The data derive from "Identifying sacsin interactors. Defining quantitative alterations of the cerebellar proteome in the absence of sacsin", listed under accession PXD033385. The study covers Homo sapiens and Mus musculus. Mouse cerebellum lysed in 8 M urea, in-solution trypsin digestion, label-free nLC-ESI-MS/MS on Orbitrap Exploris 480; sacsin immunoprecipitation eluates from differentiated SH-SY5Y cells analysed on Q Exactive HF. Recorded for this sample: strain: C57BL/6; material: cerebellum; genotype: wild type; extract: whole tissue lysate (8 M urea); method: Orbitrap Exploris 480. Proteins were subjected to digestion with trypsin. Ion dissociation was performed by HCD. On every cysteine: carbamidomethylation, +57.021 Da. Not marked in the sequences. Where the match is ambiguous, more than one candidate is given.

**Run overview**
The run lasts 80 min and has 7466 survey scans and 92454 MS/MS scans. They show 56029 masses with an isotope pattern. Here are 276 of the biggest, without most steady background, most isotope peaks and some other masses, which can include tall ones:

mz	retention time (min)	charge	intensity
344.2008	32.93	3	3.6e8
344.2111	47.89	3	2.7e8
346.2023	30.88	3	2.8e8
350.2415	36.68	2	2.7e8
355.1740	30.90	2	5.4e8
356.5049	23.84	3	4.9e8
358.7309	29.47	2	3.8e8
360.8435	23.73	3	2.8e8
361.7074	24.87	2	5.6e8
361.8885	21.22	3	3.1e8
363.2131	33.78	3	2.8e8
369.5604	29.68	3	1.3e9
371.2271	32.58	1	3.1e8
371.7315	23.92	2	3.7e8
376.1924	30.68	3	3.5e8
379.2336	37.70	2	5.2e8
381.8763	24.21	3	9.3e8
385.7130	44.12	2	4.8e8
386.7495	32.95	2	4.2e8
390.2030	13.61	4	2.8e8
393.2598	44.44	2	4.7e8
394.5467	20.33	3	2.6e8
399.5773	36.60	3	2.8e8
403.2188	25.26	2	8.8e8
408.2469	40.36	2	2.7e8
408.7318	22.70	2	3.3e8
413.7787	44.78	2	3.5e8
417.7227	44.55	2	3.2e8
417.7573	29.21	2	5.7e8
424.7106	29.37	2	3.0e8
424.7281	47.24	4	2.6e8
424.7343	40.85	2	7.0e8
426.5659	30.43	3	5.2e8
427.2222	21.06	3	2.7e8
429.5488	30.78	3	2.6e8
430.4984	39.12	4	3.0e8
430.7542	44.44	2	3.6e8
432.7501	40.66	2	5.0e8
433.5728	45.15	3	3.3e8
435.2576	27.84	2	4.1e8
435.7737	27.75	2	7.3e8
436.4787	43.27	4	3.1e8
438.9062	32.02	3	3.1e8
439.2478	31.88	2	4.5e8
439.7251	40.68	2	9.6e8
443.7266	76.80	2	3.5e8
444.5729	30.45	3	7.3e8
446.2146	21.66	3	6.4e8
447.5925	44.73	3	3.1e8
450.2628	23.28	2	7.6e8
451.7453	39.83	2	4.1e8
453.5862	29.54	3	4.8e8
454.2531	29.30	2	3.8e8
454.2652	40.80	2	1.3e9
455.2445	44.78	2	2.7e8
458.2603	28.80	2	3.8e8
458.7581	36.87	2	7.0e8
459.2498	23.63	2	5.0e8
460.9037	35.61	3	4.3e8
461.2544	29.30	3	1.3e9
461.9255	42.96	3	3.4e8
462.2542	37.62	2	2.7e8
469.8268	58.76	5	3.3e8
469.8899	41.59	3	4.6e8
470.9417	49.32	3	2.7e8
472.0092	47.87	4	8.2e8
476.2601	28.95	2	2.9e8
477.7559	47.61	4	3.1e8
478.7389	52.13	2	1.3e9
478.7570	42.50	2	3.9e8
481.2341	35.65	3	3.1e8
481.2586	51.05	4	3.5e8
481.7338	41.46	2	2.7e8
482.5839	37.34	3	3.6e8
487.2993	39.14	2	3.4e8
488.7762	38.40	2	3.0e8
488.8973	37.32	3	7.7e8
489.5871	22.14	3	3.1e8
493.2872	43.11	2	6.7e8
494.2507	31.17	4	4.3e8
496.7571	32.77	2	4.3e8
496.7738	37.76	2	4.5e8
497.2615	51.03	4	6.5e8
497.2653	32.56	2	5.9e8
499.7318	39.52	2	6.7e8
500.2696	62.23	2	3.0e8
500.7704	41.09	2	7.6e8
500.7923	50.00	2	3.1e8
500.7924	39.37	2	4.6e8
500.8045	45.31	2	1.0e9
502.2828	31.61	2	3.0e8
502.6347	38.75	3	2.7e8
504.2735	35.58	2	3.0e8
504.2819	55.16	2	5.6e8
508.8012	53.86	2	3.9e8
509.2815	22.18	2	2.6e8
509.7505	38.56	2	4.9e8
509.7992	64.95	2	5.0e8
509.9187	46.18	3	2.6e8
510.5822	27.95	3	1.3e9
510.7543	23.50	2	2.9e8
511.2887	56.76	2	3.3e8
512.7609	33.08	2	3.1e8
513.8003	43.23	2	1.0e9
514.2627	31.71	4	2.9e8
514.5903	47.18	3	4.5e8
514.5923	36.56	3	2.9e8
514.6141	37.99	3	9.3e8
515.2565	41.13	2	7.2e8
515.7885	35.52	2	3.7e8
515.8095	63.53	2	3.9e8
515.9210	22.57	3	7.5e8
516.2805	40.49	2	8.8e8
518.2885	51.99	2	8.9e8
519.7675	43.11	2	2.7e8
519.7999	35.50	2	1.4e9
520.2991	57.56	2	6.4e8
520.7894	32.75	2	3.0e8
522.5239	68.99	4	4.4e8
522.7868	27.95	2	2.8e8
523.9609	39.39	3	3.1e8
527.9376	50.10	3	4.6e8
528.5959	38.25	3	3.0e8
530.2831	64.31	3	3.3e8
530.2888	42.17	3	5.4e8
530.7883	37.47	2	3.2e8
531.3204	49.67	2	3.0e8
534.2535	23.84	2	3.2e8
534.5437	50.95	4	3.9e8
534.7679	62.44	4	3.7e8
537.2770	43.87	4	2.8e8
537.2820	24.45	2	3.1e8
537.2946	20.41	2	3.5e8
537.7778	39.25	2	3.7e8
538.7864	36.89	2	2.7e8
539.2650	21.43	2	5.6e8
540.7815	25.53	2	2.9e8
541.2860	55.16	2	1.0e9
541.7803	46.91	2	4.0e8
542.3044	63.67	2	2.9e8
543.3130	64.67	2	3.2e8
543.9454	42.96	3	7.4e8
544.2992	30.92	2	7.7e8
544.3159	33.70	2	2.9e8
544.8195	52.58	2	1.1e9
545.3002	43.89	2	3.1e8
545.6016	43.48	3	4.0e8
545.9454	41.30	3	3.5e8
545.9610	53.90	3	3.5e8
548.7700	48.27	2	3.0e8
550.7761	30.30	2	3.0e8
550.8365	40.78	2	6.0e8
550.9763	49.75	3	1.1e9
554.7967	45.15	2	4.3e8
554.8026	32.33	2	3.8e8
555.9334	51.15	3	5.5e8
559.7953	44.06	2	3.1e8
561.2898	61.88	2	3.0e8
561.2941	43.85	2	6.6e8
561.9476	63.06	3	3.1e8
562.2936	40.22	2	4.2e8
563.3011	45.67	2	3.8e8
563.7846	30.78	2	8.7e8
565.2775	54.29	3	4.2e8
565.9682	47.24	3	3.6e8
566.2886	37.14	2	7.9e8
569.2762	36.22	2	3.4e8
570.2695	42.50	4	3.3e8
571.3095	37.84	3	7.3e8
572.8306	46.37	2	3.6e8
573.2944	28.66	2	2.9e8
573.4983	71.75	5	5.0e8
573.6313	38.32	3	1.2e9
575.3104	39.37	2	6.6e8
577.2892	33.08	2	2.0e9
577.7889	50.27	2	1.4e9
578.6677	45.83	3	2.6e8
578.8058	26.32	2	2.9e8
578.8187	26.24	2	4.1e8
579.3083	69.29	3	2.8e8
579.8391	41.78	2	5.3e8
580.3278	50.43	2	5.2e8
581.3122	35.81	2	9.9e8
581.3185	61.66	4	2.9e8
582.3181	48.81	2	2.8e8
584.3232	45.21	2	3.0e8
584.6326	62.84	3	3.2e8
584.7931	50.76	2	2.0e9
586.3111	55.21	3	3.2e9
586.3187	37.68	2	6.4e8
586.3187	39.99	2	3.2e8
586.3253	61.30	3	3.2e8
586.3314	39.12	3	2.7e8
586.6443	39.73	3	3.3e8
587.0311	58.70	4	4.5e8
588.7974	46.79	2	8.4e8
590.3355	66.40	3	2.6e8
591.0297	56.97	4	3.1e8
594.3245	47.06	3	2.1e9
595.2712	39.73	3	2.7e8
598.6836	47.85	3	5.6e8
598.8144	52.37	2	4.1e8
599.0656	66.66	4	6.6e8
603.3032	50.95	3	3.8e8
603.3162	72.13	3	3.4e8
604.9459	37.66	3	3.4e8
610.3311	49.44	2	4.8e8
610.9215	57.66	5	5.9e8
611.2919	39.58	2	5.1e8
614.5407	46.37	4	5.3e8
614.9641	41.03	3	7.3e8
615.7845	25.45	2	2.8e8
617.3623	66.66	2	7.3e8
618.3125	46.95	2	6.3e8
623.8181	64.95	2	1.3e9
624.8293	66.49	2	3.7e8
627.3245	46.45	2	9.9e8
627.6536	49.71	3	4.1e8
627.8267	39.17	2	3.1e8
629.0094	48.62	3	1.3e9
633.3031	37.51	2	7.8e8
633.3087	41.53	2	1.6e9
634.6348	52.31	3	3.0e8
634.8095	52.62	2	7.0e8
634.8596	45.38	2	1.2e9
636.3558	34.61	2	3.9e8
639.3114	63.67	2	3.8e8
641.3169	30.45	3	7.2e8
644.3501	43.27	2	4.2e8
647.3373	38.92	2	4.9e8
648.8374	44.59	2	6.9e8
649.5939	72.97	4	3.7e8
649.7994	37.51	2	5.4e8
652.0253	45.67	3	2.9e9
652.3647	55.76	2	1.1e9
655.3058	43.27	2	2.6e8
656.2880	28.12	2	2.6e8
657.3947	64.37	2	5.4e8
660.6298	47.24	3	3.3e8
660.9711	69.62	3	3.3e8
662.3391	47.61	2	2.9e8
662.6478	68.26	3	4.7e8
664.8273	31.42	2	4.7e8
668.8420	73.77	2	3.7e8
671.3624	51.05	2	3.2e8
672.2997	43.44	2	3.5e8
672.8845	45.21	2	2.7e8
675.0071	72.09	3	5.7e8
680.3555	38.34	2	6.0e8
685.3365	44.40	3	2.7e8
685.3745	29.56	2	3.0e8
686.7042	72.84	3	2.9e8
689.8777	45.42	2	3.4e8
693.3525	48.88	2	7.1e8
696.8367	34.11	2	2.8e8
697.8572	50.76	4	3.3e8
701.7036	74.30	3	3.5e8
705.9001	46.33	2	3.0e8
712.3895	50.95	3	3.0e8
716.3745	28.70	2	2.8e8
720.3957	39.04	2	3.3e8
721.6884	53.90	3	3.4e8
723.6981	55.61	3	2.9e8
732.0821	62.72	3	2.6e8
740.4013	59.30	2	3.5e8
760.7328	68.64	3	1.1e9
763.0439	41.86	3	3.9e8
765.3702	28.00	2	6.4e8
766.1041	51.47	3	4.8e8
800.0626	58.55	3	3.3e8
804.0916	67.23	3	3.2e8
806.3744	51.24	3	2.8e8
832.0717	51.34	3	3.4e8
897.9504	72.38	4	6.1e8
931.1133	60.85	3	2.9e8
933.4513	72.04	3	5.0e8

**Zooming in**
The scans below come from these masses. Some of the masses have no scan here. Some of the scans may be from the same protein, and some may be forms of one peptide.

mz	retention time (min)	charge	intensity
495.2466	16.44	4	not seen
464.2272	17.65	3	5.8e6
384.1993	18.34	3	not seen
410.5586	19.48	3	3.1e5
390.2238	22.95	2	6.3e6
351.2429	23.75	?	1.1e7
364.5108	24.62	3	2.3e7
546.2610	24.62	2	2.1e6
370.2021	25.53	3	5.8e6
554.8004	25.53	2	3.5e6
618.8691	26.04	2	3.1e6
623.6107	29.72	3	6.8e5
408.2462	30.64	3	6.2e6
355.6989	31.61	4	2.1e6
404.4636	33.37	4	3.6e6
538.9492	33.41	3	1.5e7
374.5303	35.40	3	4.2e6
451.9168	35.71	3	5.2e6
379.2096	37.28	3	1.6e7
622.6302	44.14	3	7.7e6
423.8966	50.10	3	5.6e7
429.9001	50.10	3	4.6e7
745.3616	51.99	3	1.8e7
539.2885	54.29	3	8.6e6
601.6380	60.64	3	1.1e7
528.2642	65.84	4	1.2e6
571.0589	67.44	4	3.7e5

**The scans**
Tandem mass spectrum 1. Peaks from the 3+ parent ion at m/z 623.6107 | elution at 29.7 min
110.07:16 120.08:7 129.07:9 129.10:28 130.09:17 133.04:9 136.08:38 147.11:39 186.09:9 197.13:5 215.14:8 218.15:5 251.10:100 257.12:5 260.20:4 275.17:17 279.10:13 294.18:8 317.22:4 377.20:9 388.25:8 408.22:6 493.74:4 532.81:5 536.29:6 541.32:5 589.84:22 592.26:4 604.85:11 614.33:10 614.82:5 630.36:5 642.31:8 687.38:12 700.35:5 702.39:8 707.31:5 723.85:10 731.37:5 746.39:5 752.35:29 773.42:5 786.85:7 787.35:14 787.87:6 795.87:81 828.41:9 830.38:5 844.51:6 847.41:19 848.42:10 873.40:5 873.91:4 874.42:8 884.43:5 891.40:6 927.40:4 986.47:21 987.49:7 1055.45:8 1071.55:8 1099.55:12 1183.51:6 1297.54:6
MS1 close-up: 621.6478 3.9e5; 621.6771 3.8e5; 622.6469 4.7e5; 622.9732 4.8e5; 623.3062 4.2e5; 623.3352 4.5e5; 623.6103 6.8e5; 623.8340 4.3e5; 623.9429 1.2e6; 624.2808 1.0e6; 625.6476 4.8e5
Labelled peaks:
* 251.10 = a2
* 795.87 = y13++
* 147.11 = y1
* 136.08 = immonium Y
* 752.35 = y12++
* 129.10 = y1-H2O
* 130.09 = y1-NH3
* 787.35 = y13-NH3++
* 279.10 = b2
* 723.85 = y11++
* 642.31 = y10++
* 294.18 = y2
* 120.08 = immonium F
* 786.85 = y13-H2O++
* 408.22 = y3
* 536.29 = y4
* 884.43 = y7
* 257.12 = QQ internal
Top candidate: DYSGYQRDGYQQNFK (prob. 0.99)
From: Caprin-1 (Caprin1, Q60865)

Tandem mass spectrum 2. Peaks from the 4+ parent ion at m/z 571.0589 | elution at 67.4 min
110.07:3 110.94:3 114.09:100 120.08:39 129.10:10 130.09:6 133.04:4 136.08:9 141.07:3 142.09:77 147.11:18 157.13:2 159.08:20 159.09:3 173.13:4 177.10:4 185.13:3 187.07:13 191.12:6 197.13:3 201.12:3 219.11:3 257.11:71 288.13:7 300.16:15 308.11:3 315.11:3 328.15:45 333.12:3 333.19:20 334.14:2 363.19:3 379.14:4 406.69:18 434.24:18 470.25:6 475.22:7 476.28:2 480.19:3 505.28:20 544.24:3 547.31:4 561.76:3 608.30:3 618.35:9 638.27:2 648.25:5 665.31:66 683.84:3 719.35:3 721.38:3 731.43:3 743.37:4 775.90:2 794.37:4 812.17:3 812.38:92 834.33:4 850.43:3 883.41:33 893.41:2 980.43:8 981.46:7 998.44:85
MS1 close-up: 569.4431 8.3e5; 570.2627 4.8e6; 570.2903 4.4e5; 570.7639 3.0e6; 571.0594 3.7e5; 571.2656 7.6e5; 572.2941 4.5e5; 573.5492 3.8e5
Labelled peaks:
* 147.11 = y1
* 129.10 = y1-H2O
* 618.35 = y6
* 981.46 = b8
* 130.09 = y1-NH3
* 547.31 = y5
* 110.07 = immonium H
* 731.43 = y7
* 608.30 = b5
* 721.38 = b6
* 850.43 = b7
* 719.35 = b12++
* 683.84 = b11++
* 363.19 = y3
* 476.28 = y4
* 775.90 = b13++
Top candidate: HLEEVLEMKQEALLAAISEK (prob. 0.90)
From: ELKS/Rab6-interacting/CAST family member 1 (Erc1, Q99MI1)

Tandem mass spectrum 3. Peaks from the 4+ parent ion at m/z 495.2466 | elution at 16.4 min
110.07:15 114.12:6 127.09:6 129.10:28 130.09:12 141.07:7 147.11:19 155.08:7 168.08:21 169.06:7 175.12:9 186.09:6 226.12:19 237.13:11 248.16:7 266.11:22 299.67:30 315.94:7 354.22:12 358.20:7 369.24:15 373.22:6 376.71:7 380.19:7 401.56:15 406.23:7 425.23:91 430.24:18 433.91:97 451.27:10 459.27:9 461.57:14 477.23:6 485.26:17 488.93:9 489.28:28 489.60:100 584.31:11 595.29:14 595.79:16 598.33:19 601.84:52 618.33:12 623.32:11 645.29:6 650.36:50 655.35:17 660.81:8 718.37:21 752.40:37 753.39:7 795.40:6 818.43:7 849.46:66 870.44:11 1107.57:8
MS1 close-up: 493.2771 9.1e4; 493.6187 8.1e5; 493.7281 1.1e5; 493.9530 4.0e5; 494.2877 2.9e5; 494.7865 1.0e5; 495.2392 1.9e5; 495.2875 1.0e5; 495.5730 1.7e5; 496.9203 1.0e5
Labelled peaks:
* 425.23 = b9++
* 849.46 = b9
* 752.40 = b8
* 299.67 = b6++
* 598.33 = b6
* 655.35 = b7
* 175.12 = y1
* 376.71 = b8++
Top candidate: VRPASSGPPGCPGDARPSGR (prob. 0.50); or TRGCNGLSYSLEYTKTK (prob. 0.05)
The evidence is split between these peptides.
From: Galanin receptor type 3 (GALR3, O60755, Homo sapiens), if the peptide is right

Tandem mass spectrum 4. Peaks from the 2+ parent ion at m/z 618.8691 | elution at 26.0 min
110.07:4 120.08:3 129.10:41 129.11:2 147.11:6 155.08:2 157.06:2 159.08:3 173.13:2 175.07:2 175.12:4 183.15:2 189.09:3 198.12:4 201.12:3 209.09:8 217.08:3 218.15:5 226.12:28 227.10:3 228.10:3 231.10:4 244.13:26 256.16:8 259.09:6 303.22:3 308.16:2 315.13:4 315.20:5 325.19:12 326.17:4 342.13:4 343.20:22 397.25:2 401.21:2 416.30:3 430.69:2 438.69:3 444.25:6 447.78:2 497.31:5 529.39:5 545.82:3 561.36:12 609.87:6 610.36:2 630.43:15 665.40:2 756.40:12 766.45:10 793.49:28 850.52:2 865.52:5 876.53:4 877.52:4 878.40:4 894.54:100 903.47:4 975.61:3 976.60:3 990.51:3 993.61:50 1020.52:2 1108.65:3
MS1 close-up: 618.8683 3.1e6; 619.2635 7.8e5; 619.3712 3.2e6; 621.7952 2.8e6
Labelled peaks:
* 894.54 = y7
* 993.61 = y8
* 129.10 = y1-H2O
* 793.49 = y6
* 226.12 = b2-H2O
* 244.13 = b2
* 343.20 = b3
* 630.43 = y5
* 325.19 = b3-H2O
* 561.36 = y9++
* 444.25 = b4
* 609.87 = precursor-H2O++
* 147.11 = y1
* 497.31 = y8++
* 529.39 = y4
* 315.20 = a3
* 326.17 = b3-NH3
* 876.53 = y7-H2O
* 877.52 = y7-NH3
* 227.10 = b2-NH3
* 975.61 = y8-H2O
* 303.22 = y2
* 976.60 = y8-NH3
* 545.82 = b9++
* 201.12 = VT internal
* 416.30 = y3
* 129.11 = immonium R
* 447.78 = y7++
* 173.13 = VT-CO internal
* 610.36 = precursor-NH3++
* 397.25 = y6++
Top candidate: DKVTYTLLRK (prob. 0.99)
From: Electrogenic sodium bicarbonate cotransporter 1 (Slc4a4, O88343)

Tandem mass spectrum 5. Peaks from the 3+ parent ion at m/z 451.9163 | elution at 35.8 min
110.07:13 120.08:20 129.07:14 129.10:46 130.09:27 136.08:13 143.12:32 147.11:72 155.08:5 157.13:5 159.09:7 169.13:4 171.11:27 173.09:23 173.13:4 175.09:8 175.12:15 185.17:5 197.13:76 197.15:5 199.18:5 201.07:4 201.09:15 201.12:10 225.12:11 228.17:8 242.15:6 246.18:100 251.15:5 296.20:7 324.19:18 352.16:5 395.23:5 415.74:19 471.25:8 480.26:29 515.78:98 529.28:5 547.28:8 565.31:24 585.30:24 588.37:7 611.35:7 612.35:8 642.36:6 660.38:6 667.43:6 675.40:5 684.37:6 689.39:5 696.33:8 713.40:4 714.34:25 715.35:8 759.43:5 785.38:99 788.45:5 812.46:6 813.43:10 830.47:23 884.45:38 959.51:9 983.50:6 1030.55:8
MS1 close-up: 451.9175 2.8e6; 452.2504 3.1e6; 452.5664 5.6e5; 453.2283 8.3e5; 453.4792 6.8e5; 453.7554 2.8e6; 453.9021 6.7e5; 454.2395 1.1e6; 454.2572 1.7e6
Labelled peaks:
* 246.18 = y2
* 515.78 = y9++
* 197.13 = a2
* 147.11 = y1
* 129.10 = y1-H2O
* 143.12 = VA-CO internal
* 480.26 = y8++
* 130.09 = y1-NH3
* 171.11 = VA internal
* 565.31 = y10++
* 173.09 = AE-CO internal
* 830.47 = y7
* 415.74 = y7++
* 324.19 = b3
* 201.09 = AE internal
* 225.12 = b2
* 959.51 = y8
* 471.25 = y8-H2O++
* 1030.55 = y9
* 228.17 = y2-H2O
* 296.20 = a3
* 812.46 = y7-H2O
* 759.43 = y6
* 395.23 = b4
Top candidate: [Glu->pyro-Glu]-EIVAEAERLDVK (prob. 0.75)
From: Eukaryotic translation initiation factor 5 (Eif5, P59325), if the peptide is right

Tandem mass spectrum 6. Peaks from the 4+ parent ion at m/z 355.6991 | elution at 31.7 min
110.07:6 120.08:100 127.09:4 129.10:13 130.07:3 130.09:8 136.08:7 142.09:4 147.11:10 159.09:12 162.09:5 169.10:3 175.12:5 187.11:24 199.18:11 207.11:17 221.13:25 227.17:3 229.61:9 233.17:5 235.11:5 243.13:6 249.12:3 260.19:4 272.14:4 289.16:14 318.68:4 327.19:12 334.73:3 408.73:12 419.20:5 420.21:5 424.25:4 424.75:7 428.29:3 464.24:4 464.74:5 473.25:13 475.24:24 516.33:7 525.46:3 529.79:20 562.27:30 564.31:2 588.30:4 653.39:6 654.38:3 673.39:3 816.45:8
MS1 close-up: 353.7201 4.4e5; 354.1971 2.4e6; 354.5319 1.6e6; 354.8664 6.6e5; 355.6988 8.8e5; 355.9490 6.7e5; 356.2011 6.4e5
Labelled peaks:
* 120.08 = immonium F
* 221.13 = a2
* 529.79 = y8++
* 129.10 = y1-H2O
* 473.25 = y7++
* 327.19 = y5++
* 408.73 = y6++
* 199.18 = LL-CO internal
* 147.11 = y1
* 130.09 = y1-NH3
* 816.45 = y6
* 516.33 = y4
* 136.08 = immonium Y
* 243.13 = LE internal
* 110.07 = immonium H
* 464.74 = y7-H2O++ M+1
* 464.24 = y7-H2O++
* 318.68 = y5-NH3++
* 249.12 = b2
* 227.17 = LL internal
Top candidate: TFLLEYHNRVK (prob. 0.99)
From: Sorting nexin-6 (Snx6, Q6P8X1)

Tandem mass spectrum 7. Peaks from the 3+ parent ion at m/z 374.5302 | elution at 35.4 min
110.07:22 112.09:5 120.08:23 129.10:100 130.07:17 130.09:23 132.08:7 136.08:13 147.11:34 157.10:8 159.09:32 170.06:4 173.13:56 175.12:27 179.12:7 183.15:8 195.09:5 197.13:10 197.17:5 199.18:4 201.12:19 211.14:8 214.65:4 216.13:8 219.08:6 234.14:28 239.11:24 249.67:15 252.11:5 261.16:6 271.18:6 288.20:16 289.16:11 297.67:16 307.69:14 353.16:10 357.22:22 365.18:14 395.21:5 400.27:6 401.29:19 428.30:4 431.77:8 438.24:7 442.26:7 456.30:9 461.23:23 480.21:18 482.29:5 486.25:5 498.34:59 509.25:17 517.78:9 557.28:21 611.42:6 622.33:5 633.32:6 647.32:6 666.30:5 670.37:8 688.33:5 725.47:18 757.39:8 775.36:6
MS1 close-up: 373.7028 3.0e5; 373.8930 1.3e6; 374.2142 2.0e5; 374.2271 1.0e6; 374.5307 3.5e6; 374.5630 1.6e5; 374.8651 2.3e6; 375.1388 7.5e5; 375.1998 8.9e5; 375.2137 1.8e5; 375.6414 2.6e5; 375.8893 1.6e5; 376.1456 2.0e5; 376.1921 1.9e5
Labelled peaks:
* 129.10 = y1-H2O
* 173.13 = a2
* 147.11 = y1
* 159.09 = immonium W
* 234.14 = y2
* 461.23 = y7++
* 130.09 = y1-NH3
* 357.22 = b3
* 557.28 = RVWD internal
* 201.12 = b2
* 480.21 = y4
* 365.18 = y3
* 517.78 = y8++
* 456.30 = b4
* 216.13 = y2-H2O
* 757.39 = b6
* 442.26 = RVW internal
* 179.12 = b3++
* 112.09 = immonium R-NH3
* 666.30 = y5
* 428.30 = a4
Top candidate: SIRVWDMSK (prob. 0.99)
From: Coatomer subunit alpha (Copa, Q8CIE6)

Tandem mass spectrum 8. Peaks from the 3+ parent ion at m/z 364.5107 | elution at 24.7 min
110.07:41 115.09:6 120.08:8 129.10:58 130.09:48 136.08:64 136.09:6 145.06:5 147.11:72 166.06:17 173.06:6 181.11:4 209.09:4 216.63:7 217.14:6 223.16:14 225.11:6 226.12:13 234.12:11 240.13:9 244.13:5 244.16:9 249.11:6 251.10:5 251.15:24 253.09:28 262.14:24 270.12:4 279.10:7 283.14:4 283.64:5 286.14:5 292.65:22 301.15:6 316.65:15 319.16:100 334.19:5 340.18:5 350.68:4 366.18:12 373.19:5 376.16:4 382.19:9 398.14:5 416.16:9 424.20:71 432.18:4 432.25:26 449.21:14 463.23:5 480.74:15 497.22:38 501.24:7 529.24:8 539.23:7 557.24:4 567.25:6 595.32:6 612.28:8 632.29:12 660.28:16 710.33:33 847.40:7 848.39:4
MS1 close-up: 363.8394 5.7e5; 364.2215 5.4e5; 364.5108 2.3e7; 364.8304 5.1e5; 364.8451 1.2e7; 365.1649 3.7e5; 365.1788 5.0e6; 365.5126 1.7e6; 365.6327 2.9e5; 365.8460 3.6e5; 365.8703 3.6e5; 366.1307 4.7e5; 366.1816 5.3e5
Labelled peaks:
* 319.16 = y3
* 147.11 = y1
* 424.20 = y7++
* 136.08 = immonium Y
* 129.10 = y1-H2O
* 130.09 = y1-NH3
* 110.07 = immonium H
* 497.22 = b4
* 710.33 = y6
* 253.09 = HD internal
* 432.25 = y4
* 251.15 = LH internal
* 262.14 = y2
* 660.28 = b5
* 480.74 = y8++
* 223.16 = LH-CO internal
* 366.18 = LHD internal
* 632.29 = a5
* 416.16 = HDY internal
* 382.19 = b3
* 529.24 = LHDY internal
* 847.40 = y7
* 279.10 = DY internal
* 216.63 = y4++
* 217.14 = a2
* 249.11 = b4++
* 173.06 = GD internal
* 301.15 = y3-H2O
* 286.14 = IGD internal
* 244.13 = y2-H2O
* 251.10 = DY-CO internal
* 145.06 = GD-CO internal
Top candidate: MLHDYIGDK (prob. 0.99)
From: Puromycin-sensitive aminopeptidase (Npepps, Q11011) (or a close relative)

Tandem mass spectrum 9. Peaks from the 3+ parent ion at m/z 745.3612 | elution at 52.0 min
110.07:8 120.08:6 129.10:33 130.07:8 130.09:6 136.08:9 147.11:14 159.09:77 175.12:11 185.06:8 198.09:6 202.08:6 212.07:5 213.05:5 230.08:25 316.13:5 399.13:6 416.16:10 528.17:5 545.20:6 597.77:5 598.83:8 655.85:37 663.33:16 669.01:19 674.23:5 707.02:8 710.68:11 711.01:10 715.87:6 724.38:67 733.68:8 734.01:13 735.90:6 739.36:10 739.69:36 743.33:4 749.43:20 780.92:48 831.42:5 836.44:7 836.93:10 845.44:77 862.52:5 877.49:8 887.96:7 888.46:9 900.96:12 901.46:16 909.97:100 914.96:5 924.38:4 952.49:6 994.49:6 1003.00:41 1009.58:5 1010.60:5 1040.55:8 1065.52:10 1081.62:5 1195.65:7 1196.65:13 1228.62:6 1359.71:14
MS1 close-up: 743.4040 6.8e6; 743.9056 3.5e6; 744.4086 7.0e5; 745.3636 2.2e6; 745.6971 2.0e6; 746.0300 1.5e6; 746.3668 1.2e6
Labelled peaks:
* 909.97 = y15++
* 159.09 = immonium W
* 845.44 = y14++
* 724.38 = y12++
* 780.92 = y13++
* 1003.00 = y16++
* 655.85 = y11++
* 739.69 = precursor-NH3+++
* 230.08 = b2
* 749.43 = y7
* 669.01 = y16+++
* 901.46 = y15-NH3++
* 1196.65 = y10
* 900.96 = y15-H2O++
* 175.12 = y1
* 416.16 = b3
* 739.36 = precursor-H2O+++
* 836.93 = y14-NH3++
* 136.08 = immonium Y
* 598.83 = y10++
* 110.07 = immonium H
* 1040.55 = y9
* 877.49 = y8
* 707.02 = y17+++
* 836.44 = y14-H2O++
* 715.87 = y12-NH3++
* 545.20 = b4
* 202.08 = a2
* 994.49 = y16-NH3++
* 120.08 = immonium F
* 399.13 = b3-NH3
* 528.17 = b4-NH3
* 674.23 = b5
* 213.05 = b2-NH3
* 597.77 = b9++
* 316.13 = WE internal
* 212.07 = b2-H2O
* 743.33 = b11++
* 924.38 = b7
Top candidate: DNWEELHNRYQGGFLISR (prob. 0.99)
From: Puromycin-sensitive aminopeptidase (Npepps, Q11011)

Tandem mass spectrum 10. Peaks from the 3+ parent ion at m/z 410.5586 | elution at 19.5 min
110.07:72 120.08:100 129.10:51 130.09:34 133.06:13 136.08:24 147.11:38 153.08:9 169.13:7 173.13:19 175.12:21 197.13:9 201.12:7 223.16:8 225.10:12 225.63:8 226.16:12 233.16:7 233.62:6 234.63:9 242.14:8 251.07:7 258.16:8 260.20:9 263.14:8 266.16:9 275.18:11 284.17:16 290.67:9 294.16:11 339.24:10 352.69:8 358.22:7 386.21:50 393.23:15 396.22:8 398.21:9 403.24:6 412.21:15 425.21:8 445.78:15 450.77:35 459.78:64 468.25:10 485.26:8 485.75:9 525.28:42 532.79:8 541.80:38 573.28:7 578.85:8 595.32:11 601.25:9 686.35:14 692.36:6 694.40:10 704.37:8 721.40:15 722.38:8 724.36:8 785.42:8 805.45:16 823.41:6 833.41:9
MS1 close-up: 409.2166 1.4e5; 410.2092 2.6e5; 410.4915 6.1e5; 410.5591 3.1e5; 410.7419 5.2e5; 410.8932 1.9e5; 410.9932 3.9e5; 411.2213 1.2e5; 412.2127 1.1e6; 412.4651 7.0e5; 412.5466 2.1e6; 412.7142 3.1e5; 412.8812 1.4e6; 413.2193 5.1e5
Labelled peaks:
* 120.08 = immonium F
* 110.07 = immonium H
* 129.10 = y1-H2O
* 147.11 = y1
* 541.80 = y9++
* 130.09 = y1-NH3
* 833.41 = b7
* 398.21 = y7-H2O++
* 260.20 = y2
* 485.26 = y8++
* 724.36 = y6-H2O
* 704.37 = b6
* 532.79 = y9-H2O++
* 233.16 = a2
Top candidate: FLRASEEHLK (prob. 0.99)
From: Nucleoside diphosphate kinase (Nme1nme2, E9PZF0)
Looks chimeric with: RTQPPPKLPVGPSHK (4+), giving b2 258.16, y2 284.17, b3 386.21, y4 468.25, y5 525.28, y7 721.40

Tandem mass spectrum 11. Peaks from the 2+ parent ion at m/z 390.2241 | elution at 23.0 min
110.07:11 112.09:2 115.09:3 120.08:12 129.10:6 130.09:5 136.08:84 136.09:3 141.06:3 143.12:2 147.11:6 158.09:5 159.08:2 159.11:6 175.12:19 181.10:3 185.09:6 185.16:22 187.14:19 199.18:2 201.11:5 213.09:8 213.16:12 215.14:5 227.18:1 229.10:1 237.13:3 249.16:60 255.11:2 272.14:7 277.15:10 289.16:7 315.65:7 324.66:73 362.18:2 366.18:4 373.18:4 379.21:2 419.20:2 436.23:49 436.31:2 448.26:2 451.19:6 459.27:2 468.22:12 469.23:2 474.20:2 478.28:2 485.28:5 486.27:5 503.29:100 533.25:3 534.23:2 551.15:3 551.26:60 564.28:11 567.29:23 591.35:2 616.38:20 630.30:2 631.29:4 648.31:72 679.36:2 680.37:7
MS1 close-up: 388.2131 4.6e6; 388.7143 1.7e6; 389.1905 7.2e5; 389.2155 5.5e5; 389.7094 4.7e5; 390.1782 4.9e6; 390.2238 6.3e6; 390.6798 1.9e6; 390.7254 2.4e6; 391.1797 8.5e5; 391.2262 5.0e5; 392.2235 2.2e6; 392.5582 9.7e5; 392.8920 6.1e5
Labelled peaks: no assignments
Top candidate: not identified

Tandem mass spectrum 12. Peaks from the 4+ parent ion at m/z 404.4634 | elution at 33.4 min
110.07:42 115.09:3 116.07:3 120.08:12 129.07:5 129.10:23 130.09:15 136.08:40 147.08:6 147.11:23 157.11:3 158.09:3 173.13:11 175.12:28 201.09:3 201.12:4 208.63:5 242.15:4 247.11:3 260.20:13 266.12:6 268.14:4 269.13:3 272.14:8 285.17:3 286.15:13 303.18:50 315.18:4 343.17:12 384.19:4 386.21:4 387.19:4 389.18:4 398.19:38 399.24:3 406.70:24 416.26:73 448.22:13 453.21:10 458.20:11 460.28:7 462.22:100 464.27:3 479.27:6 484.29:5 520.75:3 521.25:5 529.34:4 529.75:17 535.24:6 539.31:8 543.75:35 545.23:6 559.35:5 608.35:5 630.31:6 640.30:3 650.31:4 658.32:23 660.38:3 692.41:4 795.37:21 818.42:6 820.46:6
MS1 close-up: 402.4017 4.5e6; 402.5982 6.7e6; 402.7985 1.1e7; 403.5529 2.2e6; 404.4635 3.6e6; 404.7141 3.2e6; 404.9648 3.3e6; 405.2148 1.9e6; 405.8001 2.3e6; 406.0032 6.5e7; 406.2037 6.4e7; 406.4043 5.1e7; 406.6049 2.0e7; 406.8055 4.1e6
Labelled peaks:
* 462.22 = b8++
* 416.26 = y3
* 303.18 = y2
* 110.07 = immonium H
* 136.08 = immonium Y
* 398.19 = b7++
* 543.75 = b9++
* 175.12 = y1
* 658.32 = b6
* 795.37 = b7
* 286.15 = y2-NH3
* 343.17 = b3
* 173.13 = SI-CO internal
* 458.20 = b4
* 453.21 = b8-H2O++
* 272.14 = b2
* 266.12 = HQ internal
* 545.23 = b5
* 820.46 = y6
* 535.24 = b9-NH3++
* 479.27 = y7++
* 208.63 = y3++
* 529.34 = y4
* 387.19 = ADSI internal
* 315.18 = a3
* 242.15 = LQ internal
* 389.18 = b7-H2O++
* 692.41 = y5
* 201.12 = SI internal
* 285.17 = y2-H2O
* 157.11 = y1-H2O
* 158.09 = y1-NH3
* 640.30 = b6-H2O
Top candidate: RDADSIHQYLLQR (prob. 0.99)
From: Puromycin-sensitive aminopeptidase (Npepps, Q11011)

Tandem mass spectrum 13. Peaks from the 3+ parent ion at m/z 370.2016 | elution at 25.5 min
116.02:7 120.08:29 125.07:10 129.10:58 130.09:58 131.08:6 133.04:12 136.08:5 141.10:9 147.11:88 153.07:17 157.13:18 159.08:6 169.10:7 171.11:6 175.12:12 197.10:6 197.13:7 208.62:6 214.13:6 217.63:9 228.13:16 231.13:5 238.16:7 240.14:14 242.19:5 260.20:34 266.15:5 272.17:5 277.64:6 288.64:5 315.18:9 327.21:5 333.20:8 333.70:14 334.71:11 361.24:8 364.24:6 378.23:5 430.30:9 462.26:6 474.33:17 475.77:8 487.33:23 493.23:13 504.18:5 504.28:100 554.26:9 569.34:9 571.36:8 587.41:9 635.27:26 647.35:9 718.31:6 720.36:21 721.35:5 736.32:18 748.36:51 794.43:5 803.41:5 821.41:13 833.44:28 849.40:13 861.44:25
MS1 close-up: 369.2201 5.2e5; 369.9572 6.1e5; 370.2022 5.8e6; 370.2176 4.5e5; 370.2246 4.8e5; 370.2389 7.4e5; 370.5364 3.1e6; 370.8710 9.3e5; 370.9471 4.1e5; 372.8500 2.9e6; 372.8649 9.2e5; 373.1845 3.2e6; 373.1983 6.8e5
Labelled peaks:
* 504.28 = y9++
* 147.11 = y1
* 129.10 = y1-H2O
* 130.09 = y1-NH3
* 260.20 = y2
* 120.08 = immonium F
* 487.33 = y5
* 736.32 = b7
* 228.13 = GGL internal
* 821.41 = a8
* 849.40 = b8
* 133.04 = immonium C(cam)
* 430.30 = y4
* 315.18 = b3
* 647.35 = y6
* 475.77 = y8++
* 214.13 = GR internal
* 159.08 = b2
* 131.08 = a2
* 718.31 = b7-H2O
* 171.11 = GL internal
* 242.19 = y2-H2O
* 794.43 = y7
Top candidate: TGRFCGGLIK (prob. 0.99)
From: Electrogenic sodium bicarbonate cotransporter 1 (Slc4a4, O88343)

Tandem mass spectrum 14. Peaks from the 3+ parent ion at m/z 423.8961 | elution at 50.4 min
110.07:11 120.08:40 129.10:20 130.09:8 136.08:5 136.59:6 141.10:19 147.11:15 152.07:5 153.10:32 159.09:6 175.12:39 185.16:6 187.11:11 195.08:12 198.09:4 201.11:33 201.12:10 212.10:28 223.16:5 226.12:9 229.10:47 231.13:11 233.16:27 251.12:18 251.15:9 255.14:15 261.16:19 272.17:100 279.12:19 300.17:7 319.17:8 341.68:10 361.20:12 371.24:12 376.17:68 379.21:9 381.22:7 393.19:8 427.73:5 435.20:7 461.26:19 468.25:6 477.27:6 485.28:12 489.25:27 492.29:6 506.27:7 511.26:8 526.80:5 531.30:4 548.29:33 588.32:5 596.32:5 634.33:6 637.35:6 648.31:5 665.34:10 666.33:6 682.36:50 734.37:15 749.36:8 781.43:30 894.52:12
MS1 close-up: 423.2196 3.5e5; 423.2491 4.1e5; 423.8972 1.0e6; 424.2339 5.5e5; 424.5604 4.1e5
Labelled peaks:
* 272.17 = y2
* 376.17 = b3
* 682.36 = y6
* 229.10 = b2
* 120.08 = immonium F
* 175.12 = y1
* 201.11 = a2
* 781.43 = y7
* 489.25 = b4
* 233.16 = FI-CO internal
* 461.26 = a4
* 279.12 = MF internal
* 261.16 = FI internal
* 251.12 = MF-CO internal
* 255.14 = y2-NH3
* 371.24 = y3
* 485.28 = y4
* 894.52 = y8
* 665.34 = y6-NH3
* 341.68 = y6++
* 136.59 = y2++
* 468.25 = y4-NH3
* 588.32 = b5
* 198.09 = NT[Dehydrated] internal
Top candidate: PMFIVNT[Dehydrated]NVPR (prob. 0.90)
From: Macrophage migration inhibitory factor (Mif, P34884)

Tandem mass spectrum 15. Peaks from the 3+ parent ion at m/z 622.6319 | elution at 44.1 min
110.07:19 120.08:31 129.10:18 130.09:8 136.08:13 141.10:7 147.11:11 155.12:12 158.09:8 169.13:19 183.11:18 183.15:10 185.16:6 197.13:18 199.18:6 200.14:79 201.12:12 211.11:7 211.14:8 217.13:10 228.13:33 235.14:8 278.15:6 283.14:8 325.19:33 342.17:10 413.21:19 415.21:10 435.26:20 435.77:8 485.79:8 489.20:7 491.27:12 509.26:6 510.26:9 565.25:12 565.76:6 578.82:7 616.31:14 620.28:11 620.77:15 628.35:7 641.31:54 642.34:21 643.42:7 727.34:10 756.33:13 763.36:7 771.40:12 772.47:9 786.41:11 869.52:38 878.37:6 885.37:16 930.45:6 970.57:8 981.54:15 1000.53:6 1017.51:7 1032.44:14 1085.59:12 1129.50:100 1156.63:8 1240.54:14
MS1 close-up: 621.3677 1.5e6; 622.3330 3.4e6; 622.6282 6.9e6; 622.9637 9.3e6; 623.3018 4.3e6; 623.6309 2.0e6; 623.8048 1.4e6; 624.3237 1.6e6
Labelled peaks:
* 1129.50 = y9
* 200.14 = a2
* 641.31 = y5
* 325.19 = PVQ internal
* 228.13 = b2
* 120.08 = immonium F
* 413.21 = b4
* 110.07 = immonium H
* 169.13 = PV-CO internal
* 129.10 = y1-H2O
* 197.13 = PV internal
* 885.37 = y7
* 620.77 = y10-NH3++
* 1032.44 = y8
* 1240.54 = y10-NH3
* 756.33 = y6
* 565.25 = y9++
* 147.11 = y1
* 620.28 = y10-H2O++
* 727.34 = y12++
* 342.17 = b3
* 415.21 = y3
* 510.26 = b5
* 130.09 = y1-NH3
* 283.14 = NAP internal
* 211.11 = b2-NH3
* 489.20 = PFED internal
* 278.15 = y2
Top candidate: NLNAPVQPFEDPEHMK (prob. 0.99)
From: Prolow-density lipoprotein receptor-related protein 1 (Lrp1, Q91ZX7)

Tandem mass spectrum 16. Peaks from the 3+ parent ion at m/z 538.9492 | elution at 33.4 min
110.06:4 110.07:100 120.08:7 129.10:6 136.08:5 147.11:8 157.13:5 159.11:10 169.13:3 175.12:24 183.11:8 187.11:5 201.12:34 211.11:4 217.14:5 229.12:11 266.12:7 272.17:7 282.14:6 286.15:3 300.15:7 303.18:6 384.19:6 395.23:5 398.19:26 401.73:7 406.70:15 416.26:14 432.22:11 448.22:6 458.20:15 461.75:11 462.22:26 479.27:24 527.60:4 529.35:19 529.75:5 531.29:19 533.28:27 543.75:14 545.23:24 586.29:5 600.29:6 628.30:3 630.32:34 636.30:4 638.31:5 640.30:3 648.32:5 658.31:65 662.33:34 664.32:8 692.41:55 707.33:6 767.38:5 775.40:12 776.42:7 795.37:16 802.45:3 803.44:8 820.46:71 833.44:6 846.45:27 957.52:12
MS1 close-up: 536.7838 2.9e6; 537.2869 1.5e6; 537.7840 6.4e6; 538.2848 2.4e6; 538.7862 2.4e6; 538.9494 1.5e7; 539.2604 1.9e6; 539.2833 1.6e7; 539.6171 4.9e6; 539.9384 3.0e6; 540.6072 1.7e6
Same neutral mass as scan 12, in a different charge state and at about the same time. Recurring here: that scan's b9++, y1, y2, y3, y4, y5, y6 and y7++.
Labelled peaks:
* 110.07 = immonium H
* 820.46 = y6
* 658.31 = b6
* 692.41 = y5
* 201.12 = SI internal
* 630.32 = a6
* 533.28 = precursor-NH3+++
* 398.19 = b7++
* 462.22 = b8++
* 545.23 = b5
* 479.27 = y7++
* 175.12 = y1
* 529.35 = y4
* 795.37 = b7
* 458.20 = b4
* 416.26 = y3
* 543.75 = b9++
* 957.52 = y7
* 183.11 = SI-H2O internal
* 803.44 = y6-NH3
* 266.12 = HQ internal
* 600.29 = b10++
* 303.18 = y2
* 767.38 = a7
* 136.08 = immonium Y
* 648.32 = b11-NH3++
* 640.30 = b6-H2O
* 286.15 = y2-NH3
Top candidate: RDADSIHQYLLQR (prob. 0.99)
From: Puromycin-sensitive aminopeptidase (Npepps, Q11011)
Looks chimeric with: EVALMVQER (2+), giving b2 229.12, b3 300.15, y3 432.22, y4 531.29, y5 662.33, y7 846.45

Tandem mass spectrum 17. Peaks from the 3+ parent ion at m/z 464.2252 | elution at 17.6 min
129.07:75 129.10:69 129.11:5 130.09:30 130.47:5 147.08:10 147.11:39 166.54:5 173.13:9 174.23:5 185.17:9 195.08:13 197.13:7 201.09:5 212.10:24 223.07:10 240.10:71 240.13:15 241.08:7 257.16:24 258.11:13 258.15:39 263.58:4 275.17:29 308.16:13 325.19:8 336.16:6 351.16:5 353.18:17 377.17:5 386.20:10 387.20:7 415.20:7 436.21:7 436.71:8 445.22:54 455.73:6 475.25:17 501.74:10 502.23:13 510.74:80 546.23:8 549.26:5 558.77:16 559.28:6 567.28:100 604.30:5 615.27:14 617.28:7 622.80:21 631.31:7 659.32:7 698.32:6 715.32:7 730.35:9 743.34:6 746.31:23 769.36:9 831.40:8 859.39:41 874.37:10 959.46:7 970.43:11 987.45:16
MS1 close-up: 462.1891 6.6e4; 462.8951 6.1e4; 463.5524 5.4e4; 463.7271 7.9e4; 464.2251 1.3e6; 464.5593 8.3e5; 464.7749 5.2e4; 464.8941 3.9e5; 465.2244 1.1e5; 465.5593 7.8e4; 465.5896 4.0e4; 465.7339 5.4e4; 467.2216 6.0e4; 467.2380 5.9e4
Labelled peaks:
* 567.28 = y9++
* 510.74 = y8++
* 240.10 = b2-H2O
* 129.10 = y1-H2O
* 445.22 = y7++
* 147.11 = y1
* 258.15 = y2-NH3
* 130.09 = y1-NH3
* 275.17 = y2
* 257.16 = y2-H2O
* 622.80 = y10-NH3++
* 353.18 = b3-H2O
* 475.25 = y4
* 558.77 = y9-NH3++
* 987.45 = b8
* 502.23 = b4
* 258.11 = b2
* 970.43 = b8-NH3
* 386.20 = y3-H2O
* 501.74 = y8-H2O++
* 769.36 = b6-H2O
* 436.71 = y7-NH3++
* 546.23 = MREE internal
* 241.08 = b2-NH3
* 959.46 = a8
* 715.32 = y6-H2O
* 436.21 = y7-H2O++
* 631.31 = y10++
* 604.30 = y5
* 129.11 = immonium R
* 201.09 = EA internal
Top candidate: EQLMREEAEQK (prob. 0.99)
From: Caprin-1 (Caprin1, Q60865)

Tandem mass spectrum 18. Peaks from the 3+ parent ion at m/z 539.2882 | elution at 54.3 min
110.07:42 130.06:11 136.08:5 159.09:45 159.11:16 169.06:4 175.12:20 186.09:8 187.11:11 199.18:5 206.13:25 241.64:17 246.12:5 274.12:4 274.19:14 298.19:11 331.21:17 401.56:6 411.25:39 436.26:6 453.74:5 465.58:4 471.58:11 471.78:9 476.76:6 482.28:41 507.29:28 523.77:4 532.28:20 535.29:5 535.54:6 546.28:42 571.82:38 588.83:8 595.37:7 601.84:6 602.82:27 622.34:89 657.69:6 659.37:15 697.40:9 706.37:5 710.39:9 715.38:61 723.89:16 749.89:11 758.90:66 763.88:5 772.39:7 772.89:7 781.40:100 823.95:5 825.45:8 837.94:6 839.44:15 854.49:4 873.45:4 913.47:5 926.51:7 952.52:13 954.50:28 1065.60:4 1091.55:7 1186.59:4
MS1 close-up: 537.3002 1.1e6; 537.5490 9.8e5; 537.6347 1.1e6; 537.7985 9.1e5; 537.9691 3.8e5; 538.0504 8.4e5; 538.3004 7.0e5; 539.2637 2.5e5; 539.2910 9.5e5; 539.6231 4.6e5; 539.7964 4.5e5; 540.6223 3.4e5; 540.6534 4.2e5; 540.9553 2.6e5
Labelled peaks:
* 622.34 = y12++
* 758.90 = y14++
* 715.38 = y13++
* 159.09 = immonium W
* 571.82 = y11++
* 507.29 = y10++
* 175.12 = y1
* 331.21 = y3
* 159.11 = a2
* 274.19 = y2
* 187.11 = b2
* 749.89 = y14-H2O++
* 471.78 = y9++
* 436.26 = y8++
* 706.37 = y13-H2O++
* 854.49 = y8-NH3
Top candidate: VSWTEAAGVIRDGVR (prob. 0.99)
From: Quinone oxidoreductase-like protein 1 (Cryzl1, Q921W4)
Looks chimeric with: GQLRLEQEHLLEDIAHVR (4+), giving b2 186.09, y3 411.25, y4 482.28, y5 595.37, b6 697.40, y6 710.39, b7 825.45, y7 839.44, y8 952.52, b8 954.50, y9 1065.60, b9 1091.55

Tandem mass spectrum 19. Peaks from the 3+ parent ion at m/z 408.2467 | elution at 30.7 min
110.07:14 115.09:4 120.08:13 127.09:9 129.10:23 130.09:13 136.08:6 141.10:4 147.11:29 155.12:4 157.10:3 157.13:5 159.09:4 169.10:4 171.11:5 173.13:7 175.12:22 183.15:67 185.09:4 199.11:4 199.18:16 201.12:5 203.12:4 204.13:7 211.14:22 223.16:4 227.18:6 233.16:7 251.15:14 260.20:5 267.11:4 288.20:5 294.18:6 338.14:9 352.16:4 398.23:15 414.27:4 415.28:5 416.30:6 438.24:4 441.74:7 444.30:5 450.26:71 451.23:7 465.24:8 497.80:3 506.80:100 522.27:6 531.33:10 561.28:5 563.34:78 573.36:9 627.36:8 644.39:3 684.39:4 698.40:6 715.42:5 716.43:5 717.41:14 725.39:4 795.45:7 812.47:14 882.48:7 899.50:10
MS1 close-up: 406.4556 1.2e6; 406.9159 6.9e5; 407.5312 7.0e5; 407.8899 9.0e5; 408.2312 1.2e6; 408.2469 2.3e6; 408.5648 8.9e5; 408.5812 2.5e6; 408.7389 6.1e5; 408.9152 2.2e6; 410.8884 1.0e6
Labelled peaks:
* 506.80 = y9++
* 563.34 = y10++
* 450.26 = y8++
* 183.15 = a2
* 211.14 = b2
* 175.12 = y1
* 199.18 = LI-CO internal
* 398.23 = y7-NH3++
* 812.47 = y7
* 899.50 = y8
* 627.36 = y5-NH3
* 882.48 = y8-NH3
* 795.45 = y7-NH3
* 173.13 = IS-CO internal
* 441.74 = y8-NH3++
* 698.40 = y6-NH3
* 227.18 = LI internal
* 201.12 = IS internal
* 715.42 = y6
* 288.20 = y2
* 444.30 = y3
* 185.09 = SP internal
* 169.10 = PA internal
* 141.10 = PA-CO internal
* 157.10 = SP-CO internal
* 644.39 = y5
Top candidate: PLISPAAERIR (prob. 0.99)
From: Electrogenic sodium bicarbonate cotransporter 1 (Slc4a4, O88343)

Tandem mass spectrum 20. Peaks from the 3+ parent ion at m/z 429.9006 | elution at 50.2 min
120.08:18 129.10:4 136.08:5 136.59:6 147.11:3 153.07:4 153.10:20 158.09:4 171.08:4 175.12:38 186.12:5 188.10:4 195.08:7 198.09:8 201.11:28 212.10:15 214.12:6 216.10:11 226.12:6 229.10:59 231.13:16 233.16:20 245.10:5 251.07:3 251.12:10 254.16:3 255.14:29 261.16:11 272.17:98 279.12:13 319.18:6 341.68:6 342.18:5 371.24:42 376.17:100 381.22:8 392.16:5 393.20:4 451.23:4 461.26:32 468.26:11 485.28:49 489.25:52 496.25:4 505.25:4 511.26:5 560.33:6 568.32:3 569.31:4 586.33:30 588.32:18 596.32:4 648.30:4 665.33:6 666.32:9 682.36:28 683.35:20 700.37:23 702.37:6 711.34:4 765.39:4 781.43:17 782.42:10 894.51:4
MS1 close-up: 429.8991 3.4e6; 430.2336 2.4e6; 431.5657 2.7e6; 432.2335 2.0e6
Against scan 14, this peptide measures about 18.01 Da heavier. Shared peaks include scan 14's b3, b4, b5, y1, y2, y2++, y3 and y4. Shifted by that mass: scan 14's y6 to 700.37.
Labelled peaks:
* 376.17 = b3
* 272.17 = y2
* 229.10 = b2
* 489.25 = b4
* 485.28 = y4
* 371.24 = y3
* 175.12 = y1
* 461.26 = a4
* 586.33 = y5
* 255.14 = y2-NH3
* 682.36 = y6-H2O
* 201.11 = a2
* 700.37 = y6
* 683.35 = y6-NH3
* 233.16 = FI-CO internal
* 588.32 = b5
* 120.08 = immonium F
* 781.43 = y7-H2O
* 279.12 = MF internal
* 216.10 = NT internal
* 261.16 = FI internal
* 468.26 = y4-NH3
* 251.12 = MF-CO internal
* 782.42 = y7-NH3
* 198.09 = NT-H2O internal
* 341.68 = y6-H2O++
* 214.12 = VN internal
* 136.59 = y2++
* 702.37 = b6
* 560.33 = a5
* 186.12 = y3++
* 342.18 = y6-NH3++
* 894.51 = y8-H2O
* 188.10 = NT-CO internal
* 569.31 = y5-NH3
* 158.09 = y1-NH3
* 568.32 = y5-H2O
Top candidate: PMFIVNTNVPR (prob. 0.99)
From: Macrophage migration inhibitory factor (Mif, P34884)

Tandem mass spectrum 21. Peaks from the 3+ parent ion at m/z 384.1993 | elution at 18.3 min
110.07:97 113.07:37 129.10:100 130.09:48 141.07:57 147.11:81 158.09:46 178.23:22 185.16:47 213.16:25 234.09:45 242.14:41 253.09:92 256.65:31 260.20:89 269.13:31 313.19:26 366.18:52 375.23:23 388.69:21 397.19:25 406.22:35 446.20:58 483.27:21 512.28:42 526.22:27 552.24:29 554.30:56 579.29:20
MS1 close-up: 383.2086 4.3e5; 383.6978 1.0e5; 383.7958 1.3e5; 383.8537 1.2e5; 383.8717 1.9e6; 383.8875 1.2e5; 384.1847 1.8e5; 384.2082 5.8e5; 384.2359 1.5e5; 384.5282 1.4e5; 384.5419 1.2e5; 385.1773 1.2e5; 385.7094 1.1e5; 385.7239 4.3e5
Labelled peaks:
* 129.10 = y1-H2O
* 110.07 = immonium H
* 253.09 = HD internal
* 260.20 = y2
* 147.11 = y1
* 446.20 = b9++
* 141.07 = b2
* 366.18 = IHD internal
* 130.09 = y1-NH3
* 512.28 = y4
* 113.07 = a2
* 406.22 = y7++
* 256.65 = y4++
* 269.13 = b3
* 526.22 = b6
* 313.19 = y5++
* 397.19 = b5
* 375.23 = y3
* 388.69 = b8++
Top candidate: GT[Dehydrated]QAGEIHDLK (prob. 0.80)
From: ELKS/Rab6-interacting/CAST family member 1 (Erc1, Q99MI1), if the peptide is right

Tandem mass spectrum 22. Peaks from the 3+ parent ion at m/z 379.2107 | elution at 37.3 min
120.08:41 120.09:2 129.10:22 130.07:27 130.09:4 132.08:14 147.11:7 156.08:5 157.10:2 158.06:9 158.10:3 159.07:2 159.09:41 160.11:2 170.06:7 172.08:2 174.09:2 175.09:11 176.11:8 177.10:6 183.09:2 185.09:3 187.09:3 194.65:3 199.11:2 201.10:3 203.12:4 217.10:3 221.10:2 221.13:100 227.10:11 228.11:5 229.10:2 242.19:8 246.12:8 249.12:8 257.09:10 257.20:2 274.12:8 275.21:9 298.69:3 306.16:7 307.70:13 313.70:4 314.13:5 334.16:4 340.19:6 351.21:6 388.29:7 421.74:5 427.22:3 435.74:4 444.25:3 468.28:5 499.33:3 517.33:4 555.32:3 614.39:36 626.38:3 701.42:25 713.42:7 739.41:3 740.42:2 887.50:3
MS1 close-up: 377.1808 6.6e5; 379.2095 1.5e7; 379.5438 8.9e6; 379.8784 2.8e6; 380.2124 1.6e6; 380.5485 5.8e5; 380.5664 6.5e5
Labelled peaks:
* 221.13 = a2
* 159.09 = immonium W
* 120.08 = immonium F
* 614.39 = y5
* 701.42 = y6
* 129.10 = y1-H2O
* 307.70 = y5++
* 227.10 = PE internal
* 275.21 = y2
* 249.12 = b2
* 274.12 = WS internal
* 242.19 = LK internal
* 246.12 = WS-CO internal
* 306.16 = FW-CO internal
* 147.11 = y1
* 388.29 = y3
* 351.21 = y6++
* 340.19 = PEL internal
* 314.13 = SPE internal
* 468.28 = PELK internal
* 517.33 = y4
* 130.09 = y1-NH3
* 435.74 = y7-NH3++
* 334.16 = FW internal
* 298.69 = y5-H2O++
* 185.09 = SP internal
* 887.50 = y7
* 427.22 = SPEL internal
* 444.25 = y7++
* 499.33 = y4-H2O
* 194.65 = y3++
* 199.11 = PE-CO internal
* 157.10 = SP-CO internal
* 257.20 = y2-H2O
Top candidate: TFWSPELKK (prob. 0.99)
From: ELKS/Rab6-interacting/CAST family member 1 (Erc1, Q99MI1) (or a close relative)

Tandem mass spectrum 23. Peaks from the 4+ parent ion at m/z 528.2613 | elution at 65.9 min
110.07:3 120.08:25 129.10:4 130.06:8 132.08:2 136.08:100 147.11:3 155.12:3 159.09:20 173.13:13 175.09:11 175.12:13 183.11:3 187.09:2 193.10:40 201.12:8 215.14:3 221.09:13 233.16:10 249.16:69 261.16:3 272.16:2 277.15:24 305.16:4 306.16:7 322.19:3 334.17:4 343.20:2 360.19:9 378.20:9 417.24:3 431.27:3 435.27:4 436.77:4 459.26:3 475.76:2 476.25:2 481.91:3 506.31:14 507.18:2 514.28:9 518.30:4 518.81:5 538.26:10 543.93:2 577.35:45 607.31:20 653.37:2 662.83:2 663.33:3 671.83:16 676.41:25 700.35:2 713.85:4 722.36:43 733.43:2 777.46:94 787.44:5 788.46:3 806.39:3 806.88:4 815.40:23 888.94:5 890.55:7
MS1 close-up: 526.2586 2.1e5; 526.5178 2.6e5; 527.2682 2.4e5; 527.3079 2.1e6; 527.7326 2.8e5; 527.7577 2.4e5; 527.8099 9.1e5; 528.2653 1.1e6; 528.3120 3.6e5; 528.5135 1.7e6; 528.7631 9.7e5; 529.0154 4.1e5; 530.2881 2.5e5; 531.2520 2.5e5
Labelled peaks:
* 136.08 = immonium Y
* 722.36 = y11++
* 193.10 = a2
* 120.08 = immonium F
* 815.40 = y12++
* 607.31 = y9++
* 159.09 = immonium W
* 671.83 = y10++
* 175.12 = y1
* 221.09 = b2
* 514.28 = y8++
* 888.94 = y13++
* 713.85 = y11-NH3++
* 806.88 = y12-NH3++
* 110.07 = immonium H
* 806.39 = y12-H2O++
* 663.33 = y10-H2O++ M+1
* 481.91 = y11+++
* 662.83 = y10-H2O++
* 653.37 = y5-NH3
* 543.93 = y12+++
Top candidate: GYLFWTEWGHYPRIER (prob. 0.99)
From: Prolow-density lipoprotein receptor-related protein 1 (Lrp1, Q91ZX7)
Looks chimeric with: YLTVAAIFR (2+), giving b2 277.15, y2 322.19, b3 378.20, y4 506.31, y5 577.35, y6 676.41, y7 777.46, y8 890.55

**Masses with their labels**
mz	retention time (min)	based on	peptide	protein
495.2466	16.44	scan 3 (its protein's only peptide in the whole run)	VRPASSGPPGCPGDARPSGR (uncertain)	GALR3, if the peptide is right (rests on one peptide)
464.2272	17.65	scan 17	EQLMREEAEQK	Caprin1
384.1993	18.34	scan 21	GT[Dehydrated]QAGEIHDLK (uncertain)	Erc1, if the peptide is right
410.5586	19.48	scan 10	FLRASEEHLK	Nme1nme2
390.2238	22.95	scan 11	unlabelled	-
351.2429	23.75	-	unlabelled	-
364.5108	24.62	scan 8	MLHDYIGDK	Npepps (or a close relative)
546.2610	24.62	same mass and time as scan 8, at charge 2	MLHDYIGDK	Npepps (or a close relative)
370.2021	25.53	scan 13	TGRFCGGLIK	Slc4a4
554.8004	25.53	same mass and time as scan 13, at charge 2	TGRFCGGLIK	Slc4a4
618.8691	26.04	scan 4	DKVTYTLLRK	Slc4a4
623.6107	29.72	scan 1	DYSGYQRDGYQQNFK	Caprin1
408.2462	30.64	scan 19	PLISPAAERIR	Slc4a4
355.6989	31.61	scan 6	TFLLEYHNRVK	Snx6
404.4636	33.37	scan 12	RDADSIHQYLLQR	Npepps
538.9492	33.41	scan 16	RDADSIHQYLLQR	Npepps
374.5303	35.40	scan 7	SIRVWDMSK	Copa
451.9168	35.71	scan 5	[Glu->pyro-Glu]-EIVAEAERLDVK (uncertain)	Eif5, if the peptide is right
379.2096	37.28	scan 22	TFWSPELKK	Erc1 (or a close relative)
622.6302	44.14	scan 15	NLNAPVQPFEDPEHMK	Lrp1
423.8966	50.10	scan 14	PMFIVNT[Dehydrated]NVPR	Mif
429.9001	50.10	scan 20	PMFIVNTNVPR	Mif
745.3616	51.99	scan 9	DNWEELHNRYQGGFLISR	Npepps
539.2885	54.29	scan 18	VSWTEAAGVIRDGVR	Cryzl1
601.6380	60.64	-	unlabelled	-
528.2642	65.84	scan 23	GYLFWTEWGHYPRIER	Lrp1
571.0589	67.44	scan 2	HLEEVLEMKQEALLAAISEK	Erc1

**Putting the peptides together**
- Scans 1 and 17: 2 peptides of Caprin-1 (Caprin1, Q60865). These scans cover residues 132-142 and 659-673 of its 707 residues.
- Scans 2 and 22: 2 peptides of ELKS/Rab6-interacting/CAST family member 1 (Erc1, Q99MI1). These scans cover residues 188-196 and 923-942 of its 1120 residues. 1 of the peptides could also come from a close relative. Scan 21 may belong here too.
- Scans 4, 13 and 19: 3 peptides of Electrogenic sodium bicarbonate cotransporter 1 (Slc4a4, O88343). These scans cover residues 83-93, 202-211 and 439-448 of its 1079 residues.
- Scans 8, 9, 12 and 16: 3 peptides of Puromycin-sensitive aminopeptidase (Npepps, Q11011). These scans cover residues 448-456, 834-851 and 901-913 of its 920 residues. 1 of the peptides could also come from a close relative.
- Scans 15 and 23: 2 peptides of Prolow-density lipoprotein receptor-related protein 1 (Lrp1, Q91ZX7). These scans cover residues 2021-2036 and 2220-2235 of its 4545 residues.